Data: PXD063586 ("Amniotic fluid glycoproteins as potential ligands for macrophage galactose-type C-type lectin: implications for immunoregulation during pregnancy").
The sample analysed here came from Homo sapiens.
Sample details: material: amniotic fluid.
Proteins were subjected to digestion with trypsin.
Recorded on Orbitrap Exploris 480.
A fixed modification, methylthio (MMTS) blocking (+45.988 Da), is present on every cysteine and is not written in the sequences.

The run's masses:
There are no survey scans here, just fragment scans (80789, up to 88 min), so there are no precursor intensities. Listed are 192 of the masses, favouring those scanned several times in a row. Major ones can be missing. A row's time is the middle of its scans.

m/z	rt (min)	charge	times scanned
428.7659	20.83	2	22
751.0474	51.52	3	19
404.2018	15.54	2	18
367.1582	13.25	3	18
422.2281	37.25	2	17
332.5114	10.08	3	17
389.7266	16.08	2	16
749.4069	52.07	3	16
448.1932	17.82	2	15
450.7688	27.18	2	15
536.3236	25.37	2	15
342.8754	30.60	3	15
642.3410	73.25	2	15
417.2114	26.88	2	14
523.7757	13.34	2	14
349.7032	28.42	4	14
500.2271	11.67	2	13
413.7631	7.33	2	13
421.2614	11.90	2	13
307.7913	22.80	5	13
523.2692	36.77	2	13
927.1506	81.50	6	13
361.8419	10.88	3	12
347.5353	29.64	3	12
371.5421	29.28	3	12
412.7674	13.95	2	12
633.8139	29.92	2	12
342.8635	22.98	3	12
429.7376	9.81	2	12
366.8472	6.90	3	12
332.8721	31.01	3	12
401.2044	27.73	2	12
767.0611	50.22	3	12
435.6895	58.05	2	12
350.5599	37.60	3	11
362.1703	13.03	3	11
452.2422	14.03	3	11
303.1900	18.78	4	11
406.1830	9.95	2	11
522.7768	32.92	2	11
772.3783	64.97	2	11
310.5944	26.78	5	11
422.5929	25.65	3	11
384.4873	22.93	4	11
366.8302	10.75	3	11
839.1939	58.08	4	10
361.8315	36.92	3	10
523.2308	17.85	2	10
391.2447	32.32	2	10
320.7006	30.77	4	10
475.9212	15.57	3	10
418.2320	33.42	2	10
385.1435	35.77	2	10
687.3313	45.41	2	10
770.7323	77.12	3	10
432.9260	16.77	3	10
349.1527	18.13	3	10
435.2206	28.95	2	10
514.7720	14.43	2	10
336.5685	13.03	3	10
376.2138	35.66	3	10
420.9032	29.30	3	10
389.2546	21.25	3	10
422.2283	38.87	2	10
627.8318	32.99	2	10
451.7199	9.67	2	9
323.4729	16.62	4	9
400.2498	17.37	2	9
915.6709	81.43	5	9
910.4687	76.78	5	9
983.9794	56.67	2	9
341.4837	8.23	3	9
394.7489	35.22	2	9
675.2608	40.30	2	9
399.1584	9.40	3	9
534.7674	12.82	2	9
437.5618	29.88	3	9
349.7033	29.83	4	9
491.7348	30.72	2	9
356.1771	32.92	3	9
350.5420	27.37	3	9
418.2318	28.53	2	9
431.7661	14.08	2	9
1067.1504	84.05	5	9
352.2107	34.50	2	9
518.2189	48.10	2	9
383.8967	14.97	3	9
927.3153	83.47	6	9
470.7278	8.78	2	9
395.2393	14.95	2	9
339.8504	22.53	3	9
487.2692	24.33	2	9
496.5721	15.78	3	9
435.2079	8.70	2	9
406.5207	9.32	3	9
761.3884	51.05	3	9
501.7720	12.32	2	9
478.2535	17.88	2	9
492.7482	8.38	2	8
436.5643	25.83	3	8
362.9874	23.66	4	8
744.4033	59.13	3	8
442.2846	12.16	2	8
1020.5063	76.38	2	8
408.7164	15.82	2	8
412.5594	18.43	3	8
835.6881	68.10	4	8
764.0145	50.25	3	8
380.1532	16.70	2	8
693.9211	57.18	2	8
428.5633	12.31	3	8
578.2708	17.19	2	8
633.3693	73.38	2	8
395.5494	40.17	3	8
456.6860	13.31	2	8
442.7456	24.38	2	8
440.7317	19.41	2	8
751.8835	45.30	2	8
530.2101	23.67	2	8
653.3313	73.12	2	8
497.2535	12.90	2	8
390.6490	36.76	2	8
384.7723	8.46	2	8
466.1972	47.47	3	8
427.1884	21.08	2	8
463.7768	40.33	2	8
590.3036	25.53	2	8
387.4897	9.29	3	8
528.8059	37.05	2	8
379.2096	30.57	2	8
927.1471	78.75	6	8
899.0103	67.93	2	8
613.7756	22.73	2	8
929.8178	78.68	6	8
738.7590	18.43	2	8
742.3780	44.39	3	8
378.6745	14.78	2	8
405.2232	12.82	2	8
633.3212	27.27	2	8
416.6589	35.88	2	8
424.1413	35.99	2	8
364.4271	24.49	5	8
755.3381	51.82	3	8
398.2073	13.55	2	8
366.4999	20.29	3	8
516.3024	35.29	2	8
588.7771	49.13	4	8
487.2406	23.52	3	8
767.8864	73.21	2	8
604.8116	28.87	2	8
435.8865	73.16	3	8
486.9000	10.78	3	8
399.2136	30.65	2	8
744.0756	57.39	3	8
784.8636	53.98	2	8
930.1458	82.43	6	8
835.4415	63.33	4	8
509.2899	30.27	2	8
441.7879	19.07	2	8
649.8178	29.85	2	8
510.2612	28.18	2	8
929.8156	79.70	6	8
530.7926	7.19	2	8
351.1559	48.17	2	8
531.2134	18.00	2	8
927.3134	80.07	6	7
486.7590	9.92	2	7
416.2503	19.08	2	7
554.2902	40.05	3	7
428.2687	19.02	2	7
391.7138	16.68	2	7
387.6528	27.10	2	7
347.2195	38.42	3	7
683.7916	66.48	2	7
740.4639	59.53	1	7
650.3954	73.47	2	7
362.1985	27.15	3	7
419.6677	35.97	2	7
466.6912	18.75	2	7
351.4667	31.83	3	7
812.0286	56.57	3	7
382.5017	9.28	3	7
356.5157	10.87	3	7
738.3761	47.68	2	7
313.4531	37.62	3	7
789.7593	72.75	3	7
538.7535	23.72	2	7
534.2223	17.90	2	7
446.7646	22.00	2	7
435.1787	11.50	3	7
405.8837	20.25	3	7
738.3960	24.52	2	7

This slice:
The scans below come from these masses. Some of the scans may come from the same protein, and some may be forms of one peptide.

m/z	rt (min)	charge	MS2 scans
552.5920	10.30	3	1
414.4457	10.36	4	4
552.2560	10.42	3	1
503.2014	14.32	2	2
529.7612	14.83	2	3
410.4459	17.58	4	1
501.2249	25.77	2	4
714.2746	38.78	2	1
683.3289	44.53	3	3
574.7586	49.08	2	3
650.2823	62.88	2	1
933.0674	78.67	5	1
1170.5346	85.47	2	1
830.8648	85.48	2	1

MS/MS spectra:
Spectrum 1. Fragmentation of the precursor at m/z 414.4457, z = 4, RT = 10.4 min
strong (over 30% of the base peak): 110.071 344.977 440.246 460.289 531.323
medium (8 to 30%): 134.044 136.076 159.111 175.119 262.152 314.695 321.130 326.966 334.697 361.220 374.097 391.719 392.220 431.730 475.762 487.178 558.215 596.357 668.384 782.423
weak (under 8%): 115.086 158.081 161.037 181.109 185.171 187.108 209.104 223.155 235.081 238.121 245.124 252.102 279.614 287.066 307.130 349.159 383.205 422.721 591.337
Interpretation: SCHLAM(+15.99)APNHAVVSR
Est. probability: 0.99
Peak labels:
m/z 110.071: immonium H
m/z 175.119: y1
m/z 181.109: int(HA-CO)
m/z 187.108: int(VS)
m/z 209.104: int(HA)
m/z 245.124: y2-NH3
m/z 262.152: y2
m/z 279.614: b5²⁺
m/z 287.066: int(CH)
m/z 334.697: y6²⁺
m/z 361.220: y3
m/z 374.097: b3
m/z 383.205: y7-NH3²⁺
m/z 391.719: y7²⁺
m/z 431.730: y8-NH3²⁺
m/z 440.246: y8²⁺
m/z 460.289: y4
m/z 475.762: y9²⁺
m/z 487.178: b4
m/z 531.323: y5
m/z 558.215: b5
m/z 668.384: y6
m/z 782.423: y7

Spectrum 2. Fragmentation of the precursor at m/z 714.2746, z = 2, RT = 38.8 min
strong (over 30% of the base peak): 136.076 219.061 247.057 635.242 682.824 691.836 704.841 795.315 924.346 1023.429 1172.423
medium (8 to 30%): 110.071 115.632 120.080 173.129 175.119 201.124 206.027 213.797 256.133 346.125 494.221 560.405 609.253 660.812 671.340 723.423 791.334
Interpretation: SAPCVEADDAVCR
Est. probability: 0.99
Peak labels:
m/z 175.119: y1
m/z 219.061: int(PC-CO)
m/z 247.057: int(PC)
m/z 256.133: b3
m/z 346.125: int(PCV)
m/z 494.221: y4
m/z 609.253: y5
m/z 635.242: y11²⁺
m/z 795.315: y7
m/z 924.346: y8
m/z 1023.429: y9
m/z 1172.423: y10

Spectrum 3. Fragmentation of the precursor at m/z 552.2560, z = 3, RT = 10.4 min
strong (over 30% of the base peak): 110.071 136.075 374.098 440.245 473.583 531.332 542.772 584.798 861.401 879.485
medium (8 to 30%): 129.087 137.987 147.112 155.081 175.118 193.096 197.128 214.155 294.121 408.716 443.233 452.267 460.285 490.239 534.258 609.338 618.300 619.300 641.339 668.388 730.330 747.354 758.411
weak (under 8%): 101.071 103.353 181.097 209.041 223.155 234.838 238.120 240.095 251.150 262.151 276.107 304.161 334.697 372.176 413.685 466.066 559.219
The same neutral mass as scan 1, at another charge and at about the same time. Shared peaks include scan 1's b3, y1, y2, y4, y5, y6, y6²⁺ and y8²⁺.
Interpretation: SCHLAM(+15.99)APNHAVVSR
Est. probability: 0.99
Peak labels:
m/z 110.071: immonium H
m/z 175.118: y1
m/z 209.041: a2
m/z 262.151: y2
m/z 334.697: y6²⁺
m/z 374.098: b3
m/z 440.245: y8²⁺
m/z 460.285: y4
m/z 473.583: y13³⁺
m/z 531.332: y5
m/z 584.798: y11²⁺
m/z 609.338: y12-CH4SO²⁺
m/z 641.339: y12²⁺
m/z 668.388: y6
m/z 879.485: y8

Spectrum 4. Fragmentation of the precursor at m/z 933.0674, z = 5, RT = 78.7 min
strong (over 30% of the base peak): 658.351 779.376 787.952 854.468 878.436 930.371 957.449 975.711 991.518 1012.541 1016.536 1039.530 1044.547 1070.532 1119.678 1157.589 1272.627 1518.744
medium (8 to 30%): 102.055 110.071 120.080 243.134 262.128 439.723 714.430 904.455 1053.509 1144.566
Interpretation: not identified

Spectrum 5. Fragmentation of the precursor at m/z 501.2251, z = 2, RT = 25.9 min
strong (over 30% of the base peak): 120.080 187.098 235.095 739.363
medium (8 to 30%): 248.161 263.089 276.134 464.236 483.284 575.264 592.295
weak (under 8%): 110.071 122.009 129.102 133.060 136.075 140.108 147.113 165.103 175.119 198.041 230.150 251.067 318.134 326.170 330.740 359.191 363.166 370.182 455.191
Interpretation: CLFQSETK
Est. probability: 0.99
Peak labels:
m/z 120.080: immonium F
m/z 122.009: a1
m/z 129.102: y1-H2O
m/z 147.113: y1
m/z 230.150: y2-H2O
m/z 235.095: a2
m/z 248.161: y2
m/z 263.089: b2
m/z 276.134: int(FQ)
m/z 359.191: y3-H2O
m/z 363.166: int(FQS)
m/z 370.182: y6²⁺
m/z 464.236: y4
m/z 575.264: y5-NH3
m/z 592.295: y5
m/z 739.363: y6

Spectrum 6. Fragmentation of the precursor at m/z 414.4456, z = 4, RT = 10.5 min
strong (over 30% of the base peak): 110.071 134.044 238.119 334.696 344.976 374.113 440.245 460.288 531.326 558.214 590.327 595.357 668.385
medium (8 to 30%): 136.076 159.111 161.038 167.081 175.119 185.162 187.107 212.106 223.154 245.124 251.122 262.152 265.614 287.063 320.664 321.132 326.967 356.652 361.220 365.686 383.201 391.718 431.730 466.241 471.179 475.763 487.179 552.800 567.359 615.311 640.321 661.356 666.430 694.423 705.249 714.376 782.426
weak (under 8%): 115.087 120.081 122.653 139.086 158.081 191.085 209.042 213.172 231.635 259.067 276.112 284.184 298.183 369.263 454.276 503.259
Same precursor as scan 1 and at about the same time. Recurring here: that scan's y4, y5, y6, y6²⁺, y7, y7²⁺, y8²⁺ and y9²⁺.
Interpretation: SCHLAM(+15.99)APNHAVVSR
Est. probability: 0.99
Peak labels:
m/z 110.071: immonium H
m/z 175.119: y1
m/z 209.042: a2
m/z 245.124: y2-NH3
m/z 262.152: y2
m/z 334.696: y6²⁺
m/z 361.220: y3
m/z 383.201: y7-NH3²⁺
m/z 391.718: y7²⁺
m/z 431.730: y8-NH3²⁺
m/z 440.245: y8²⁺
m/z 460.288: y4
m/z 475.763: y9²⁺
m/z 487.179: b4
m/z 531.326: y5
m/z 558.214: b5
m/z 668.385: y6
m/z 705.249: b6
m/z 782.426: y7

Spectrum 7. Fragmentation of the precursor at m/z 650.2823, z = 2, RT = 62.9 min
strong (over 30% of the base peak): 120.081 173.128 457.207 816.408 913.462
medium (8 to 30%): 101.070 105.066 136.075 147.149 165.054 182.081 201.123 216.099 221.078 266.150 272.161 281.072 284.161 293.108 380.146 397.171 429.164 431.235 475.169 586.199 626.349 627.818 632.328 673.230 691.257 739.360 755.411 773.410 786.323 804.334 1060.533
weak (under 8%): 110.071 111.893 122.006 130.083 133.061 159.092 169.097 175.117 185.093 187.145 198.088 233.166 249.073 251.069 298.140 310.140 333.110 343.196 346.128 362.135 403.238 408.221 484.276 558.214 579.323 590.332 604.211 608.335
Interpretation: EPCVESLVSQY
Est. probability: 0.99
Peak labels:
m/z 101.070: immonium Q
m/z 136.075: immonium Y
m/z 182.081: y1
m/z 310.140: y2
m/z 380.146: y3-NH3
m/z 397.171: y3
m/z 475.169: b4
m/z 586.199: b5-H2O
m/z 604.211: b5
m/z 673.230: b6-H2O
m/z 786.323: b7-H2O
m/z 804.334: b7

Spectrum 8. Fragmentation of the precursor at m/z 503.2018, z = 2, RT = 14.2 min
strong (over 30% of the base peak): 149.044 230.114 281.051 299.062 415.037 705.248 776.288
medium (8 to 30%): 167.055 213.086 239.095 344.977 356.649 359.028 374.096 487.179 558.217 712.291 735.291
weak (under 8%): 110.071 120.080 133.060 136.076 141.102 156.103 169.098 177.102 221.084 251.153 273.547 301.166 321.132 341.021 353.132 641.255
Compared with scan 6, this peptide measures about 649.36 Da lighter. The peaks in common include scan 6's b4, b5 and b6. Moved by the same mass: scan 6's y7 to 133.060 (y1 here).
Interpretation: SCHLAM(+15.99)APN
Est. probability: 0.99
Peak labels:
m/z 110.071: immonium H
m/z 133.060: y1
m/z 213.086: y2-NH3
m/z 230.114: y2
m/z 353.132: b6²⁺
m/z 374.096: b3
m/z 487.179: b4
m/z 558.217: b5
m/z 641.255: b6-CH4SO
m/z 705.248: b6
m/z 712.291: b7-CH4SO
m/z 776.288: b7

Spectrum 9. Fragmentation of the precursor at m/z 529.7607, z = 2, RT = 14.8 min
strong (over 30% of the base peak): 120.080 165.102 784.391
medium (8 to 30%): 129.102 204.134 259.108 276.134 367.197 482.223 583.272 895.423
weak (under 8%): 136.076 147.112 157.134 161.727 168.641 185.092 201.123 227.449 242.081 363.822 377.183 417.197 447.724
Interpretation: FQTVTDYGK
Est. probability: 0.99
Peak labels:
m/z 120.080: immonium F
m/z 129.102: y1-H2O
m/z 136.076: immonium Y
m/z 147.112: y1
m/z 201.123: int(TV)
m/z 204.134: y2
m/z 259.108: b2-NH3
m/z 276.134: b2
m/z 367.197: y3
m/z 377.183: b3
m/z 417.197: int(TVTD)
m/z 482.223: y4
m/z 583.272: y5

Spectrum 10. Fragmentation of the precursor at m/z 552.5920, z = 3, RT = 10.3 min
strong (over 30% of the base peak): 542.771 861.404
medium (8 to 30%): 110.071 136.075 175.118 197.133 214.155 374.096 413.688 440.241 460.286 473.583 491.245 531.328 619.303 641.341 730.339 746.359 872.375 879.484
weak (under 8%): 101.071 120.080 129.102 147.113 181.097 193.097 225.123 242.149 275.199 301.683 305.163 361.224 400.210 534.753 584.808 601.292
Interpretation: SCHLAM(+15.99)APNHAVVSR isolated at M+1
Est. probability: 0.99
Peak labels:
m/z 110.071: immonium H
m/z 175.118: y1
m/z 361.224: y3
m/z 374.096: b3
m/z 440.241: y8²⁺
m/z 460.286: y4
m/z 473.583: y13³⁺
m/z 531.328: y5
m/z 584.808: y11²⁺
m/z 641.341: y12²⁺
m/z 879.484: y8

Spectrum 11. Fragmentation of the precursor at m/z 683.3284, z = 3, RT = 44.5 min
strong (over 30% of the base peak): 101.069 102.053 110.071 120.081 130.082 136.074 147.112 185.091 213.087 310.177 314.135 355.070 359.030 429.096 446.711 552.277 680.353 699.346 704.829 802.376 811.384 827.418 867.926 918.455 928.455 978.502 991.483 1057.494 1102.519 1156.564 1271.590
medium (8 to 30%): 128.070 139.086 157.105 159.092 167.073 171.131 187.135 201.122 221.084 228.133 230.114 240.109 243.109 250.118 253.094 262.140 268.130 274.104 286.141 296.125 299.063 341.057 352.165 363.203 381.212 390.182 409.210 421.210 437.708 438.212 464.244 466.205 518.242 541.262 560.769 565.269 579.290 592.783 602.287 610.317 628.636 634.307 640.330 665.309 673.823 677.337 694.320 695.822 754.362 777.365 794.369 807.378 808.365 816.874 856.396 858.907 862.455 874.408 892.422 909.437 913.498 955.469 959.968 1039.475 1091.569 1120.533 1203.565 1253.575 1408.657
Interpretation: (+26.02)-EGTINVHDVETQFNQYK
Est. probability: 0.50
Next best: other (0.50)
Peak labels:
m/z 101.069: immonium Q
m/z 110.071: immonium H
m/z 120.081: immonium F
m/z 128.070: a1
m/z 136.074: immonium Y
m/z 147.112: y1
m/z 185.091: a2
m/z 213.087: b2
m/z 228.133: int(IN)
m/z 230.114: int(TQ)
m/z 243.109: int(NQ)
m/z 253.094: int(HD)
m/z 268.130: y4-NH3²⁺
m/z 286.141: a3
m/z 296.125: b3-H2O
m/z 310.177: y2
m/z 314.135: b3
m/z 352.165: int(VHD)
m/z 409.210: b4-H2O
m/z 421.210: y3-NH3
m/z 437.708: b8-H2O²⁺
m/z 438.212: b8-H2O²⁺ 13C
m/z 446.711: b8²⁺
m/z 466.205: int(NVHD)
m/z 541.262: b5
m/z 552.277: y4
m/z 560.769: b10²⁺
m/z 602.287: b11-H2O²⁺
m/z 640.330: b6
m/z 695.822: y11-H2O²⁺
m/z 699.346: y5
m/z 704.829: y11²⁺
m/z 754.362: y12²⁺
m/z 802.376: y13-H2O²⁺
m/z 811.384: y13²⁺
m/z 867.926: y14²⁺
m/z 874.408: b8-H2O
m/z 892.422: b8
m/z 909.437: y15-H2O²⁺
m/z 918.455: y15²⁺
m/z 928.455: y7
m/z 991.483: b9
m/z 1039.475: y8-H2O
m/z 1057.494: y8
m/z 1102.519: b10-H2O
m/z 1120.533: b10
m/z 1156.564: y9
m/z 1203.565: b11-H2O
m/z 1253.575: y10-H2O
m/z 1271.590: y10
m/z 1408.657: y11

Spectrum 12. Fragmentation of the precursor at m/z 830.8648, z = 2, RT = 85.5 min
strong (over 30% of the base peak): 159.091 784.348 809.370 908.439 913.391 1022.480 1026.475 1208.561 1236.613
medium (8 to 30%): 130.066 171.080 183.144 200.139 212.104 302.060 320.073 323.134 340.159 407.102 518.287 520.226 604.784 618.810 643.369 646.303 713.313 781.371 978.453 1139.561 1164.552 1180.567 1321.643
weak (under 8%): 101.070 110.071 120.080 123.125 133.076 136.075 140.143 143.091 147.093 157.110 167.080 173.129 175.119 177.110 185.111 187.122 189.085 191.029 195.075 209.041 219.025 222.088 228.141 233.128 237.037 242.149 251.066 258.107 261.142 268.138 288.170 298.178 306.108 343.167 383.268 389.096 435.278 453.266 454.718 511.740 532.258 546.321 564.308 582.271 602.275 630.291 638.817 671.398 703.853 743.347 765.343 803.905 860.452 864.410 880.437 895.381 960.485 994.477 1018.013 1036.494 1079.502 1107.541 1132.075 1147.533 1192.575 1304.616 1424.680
Interpretation: CSTSPLLEACEFLR
Est. probability: 0.99
Peak labels:
m/z 120.080: immonium F
m/z 157.110: y1-H2O
m/z 175.119: y1
m/z 209.041: a2
m/z 219.025: b2-H2O
m/z 237.037: b2
m/z 298.178: int(SPL)
m/z 320.073: b3-H2O
m/z 407.102: b4-H2O
m/z 564.308: y4
m/z 618.810: y10²⁺
m/z 713.313: y5
m/z 784.348: y6
m/z 895.381: y7-H2O
m/z 913.391: y7
m/z 1026.475: y8
m/z 1139.561: y9
m/z 1236.613: y10
m/z 1424.680: y12

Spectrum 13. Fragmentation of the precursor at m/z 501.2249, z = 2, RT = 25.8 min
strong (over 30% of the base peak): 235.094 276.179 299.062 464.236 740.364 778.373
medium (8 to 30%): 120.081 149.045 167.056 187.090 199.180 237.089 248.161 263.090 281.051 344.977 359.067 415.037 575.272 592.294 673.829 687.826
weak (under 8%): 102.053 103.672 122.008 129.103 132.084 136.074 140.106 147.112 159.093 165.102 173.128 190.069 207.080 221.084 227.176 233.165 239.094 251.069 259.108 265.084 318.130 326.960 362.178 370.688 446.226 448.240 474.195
Same precursor as scan 5 and at about the same time. Shared peaks include scan 5's b2, y1, y2, y4 and y5.
Interpretation: CLFQSETK
Est. probability: 0.98
Peak labels:
m/z 120.081: immonium F
m/z 122.008: a1
m/z 129.103: y1-H2O
m/z 147.112: y1
m/z 235.094: a2
m/z 248.161: y2
m/z 263.090: b2
m/z 318.130: int(SET)
m/z 446.226: y4-H2O
m/z 464.236: y4
m/z 575.272: y5-NH3
m/z 592.294: y5

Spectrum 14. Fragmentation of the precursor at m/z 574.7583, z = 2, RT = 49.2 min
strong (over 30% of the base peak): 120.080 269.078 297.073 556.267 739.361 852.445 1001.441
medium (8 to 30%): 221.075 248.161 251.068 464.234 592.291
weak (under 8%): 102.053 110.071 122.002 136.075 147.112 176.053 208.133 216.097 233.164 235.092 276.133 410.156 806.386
Against scan 5, this peptide measures about 147.07 Da heavier. Recurring here: scan 5's y1, y2, y4, y5 and y6. Moved by the same mass: scan 5's b2 to 410.156 (b3 here).
Interpretation: FCLFQSETK
Est. probability: 0.99
Peak labels:
m/z 120.080: immonium F
m/z 147.112: y1
m/z 216.097: int(QS)
m/z 248.161: y2
m/z 269.078: a2
m/z 276.133: int(FQ)
m/z 297.073: b2
m/z 410.156: b3
m/z 464.234: y4
m/z 592.291: y5
m/z 739.361: y6
m/z 852.445: y7
m/z 1001.441: y8

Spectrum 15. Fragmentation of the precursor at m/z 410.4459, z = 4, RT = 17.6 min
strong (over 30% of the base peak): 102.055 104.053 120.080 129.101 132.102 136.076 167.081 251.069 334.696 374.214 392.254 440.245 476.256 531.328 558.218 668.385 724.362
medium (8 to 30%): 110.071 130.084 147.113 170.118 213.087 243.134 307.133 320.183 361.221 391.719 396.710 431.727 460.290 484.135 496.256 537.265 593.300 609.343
Against scan 3, this peptide measures about 15.99 Da lighter. The peaks in common include scan 3's y4, y5, y6, y6²⁺ and y8²⁺.
Interpretation: SCHLAMAPNHAVVSR
Est. probability: 0.99
Peak labels:
m/z 104.053: immonium M
m/z 110.071: immonium H
m/z 334.696: y6²⁺
m/z 361.221: y3
m/z 391.719: y7²⁺
m/z 431.727: y8-NH3²⁺
m/z 440.245: y8²⁺
m/z 460.290: y4
m/z 531.328: y5
m/z 558.218: b5
m/z 668.385: y6

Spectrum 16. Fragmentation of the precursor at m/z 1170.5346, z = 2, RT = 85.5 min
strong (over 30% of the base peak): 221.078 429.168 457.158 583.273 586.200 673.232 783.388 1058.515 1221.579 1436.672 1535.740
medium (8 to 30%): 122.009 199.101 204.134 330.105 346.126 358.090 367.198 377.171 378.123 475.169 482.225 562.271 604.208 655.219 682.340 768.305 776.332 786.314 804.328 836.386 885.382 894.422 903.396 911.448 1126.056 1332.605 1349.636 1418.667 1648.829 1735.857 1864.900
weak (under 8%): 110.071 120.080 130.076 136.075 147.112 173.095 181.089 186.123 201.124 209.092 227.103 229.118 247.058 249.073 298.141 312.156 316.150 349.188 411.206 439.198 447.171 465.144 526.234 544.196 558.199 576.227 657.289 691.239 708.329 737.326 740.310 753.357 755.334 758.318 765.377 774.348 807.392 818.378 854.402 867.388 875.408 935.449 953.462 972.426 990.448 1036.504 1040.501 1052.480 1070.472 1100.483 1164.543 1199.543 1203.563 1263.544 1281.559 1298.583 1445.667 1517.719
Interpretation: EPCVESLVSQYFQTVTDYGK isolated at M+1
Est. probability: 0.99
Peak labels:
m/z 120.080: immonium F
m/z 136.075: immonium Y
m/z 147.112: y1
m/z 186.123: y2-H2O
m/z 201.124: int(SL)
m/z 204.134: y2
m/z 209.092: b2-H2O
m/z 221.078: int(CV-CO)
m/z 227.103: b2
m/z 229.118: int(VE)
m/z 247.058: int(PC)
m/z 249.073: int(CV)
m/z 298.141: int(VES-H2O)
m/z 316.150: int(VES)
m/z 346.126: int(PCV)
m/z 349.188: y3-H2O
m/z 358.090: b3-H2O
m/z 367.198: y3
m/z 439.198: int(QYF)
m/z 447.171: a4
m/z 457.158: b4-H2O
m/z 465.144: int(CVES)
m/z 475.169: b4
m/z 482.225: y4
m/z 526.234: int(SQYF)
m/z 583.273: y5
m/z 586.200: b5-H2O
m/z 604.208: b5
m/z 673.232: b6-H2O
m/z 682.340: y6
m/z 691.239: b6
m/z 765.377: y7-H2O
m/z 776.332: a7
m/z 783.388: y7
m/z 786.314: b7-H2O
m/z 804.328: b7
m/z 885.382: b8-H2O
m/z 894.422: y8-NH3
m/z 903.396: b8
m/z 911.448: y8
m/z 972.426: b9-H2O
m/z 1040.501: y9-H2O
m/z 1058.515: y9
m/z 1100.483: b10-H2O
m/z 1203.563: y10-H2O
m/z 1221.579: y10
m/z 1263.544: b11-H2O
m/z 1281.559: b11
m/z 1332.605: y11-NH3
m/z 1349.636: y11
m/z 1418.667: y12-H2O
m/z 1436.672: y12
m/z 1517.719: y13-H2O
m/z 1535.740: y13
m/z 1648.829: y14
m/z 1735.857: y15
m/z 1864.900: y16

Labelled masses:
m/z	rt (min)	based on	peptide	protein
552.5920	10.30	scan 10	SCHLAM(+15.99)APNHAVVSR isolated at M+1	LTF
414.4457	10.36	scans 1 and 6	SCHLAM(+15.99)APNHAVVSR	LTF
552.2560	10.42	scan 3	SCHLAM(+15.99)APNHAVVSR	LTF
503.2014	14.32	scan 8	SCHLAM(+15.99)APN	LTF
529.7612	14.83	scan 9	FQTVTDYGK	APOA2
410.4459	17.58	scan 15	SCHLAMAPNHAVVSR	LTF
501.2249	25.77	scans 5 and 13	CLFQSETK	LTF
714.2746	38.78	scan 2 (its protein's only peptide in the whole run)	SAPCVEADDAVCR	NGFR (rests on one peptide)
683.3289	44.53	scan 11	(+26.02)-EGTINVHDVETQFNQYK (only a guess)	MUC1, if the peptide is right
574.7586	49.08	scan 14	FCLFQSETK	LTF
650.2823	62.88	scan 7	EPCVESLVSQY	APOA2
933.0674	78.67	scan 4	unknown	-
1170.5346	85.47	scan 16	EPCVESLVSQYFQTVTDYGK isolated at M+1	APOA2
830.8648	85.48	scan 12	CSTSPLLEACEFLR	LTF

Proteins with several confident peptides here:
- Scans 1, 3, 5, 6, 8, 10, 12, 13, 14 and 15: 5 peptides of Lactotransferrin (LTF, P02788). These scans cover residues 607-621, 650-658 and 696-709 of its 710 residues.
- Scans 7, 9 and 16: 3 peptides of Apolipoprotein A-II (APOA2, P02652). These scans cover residues 27-46 of its 100 residues.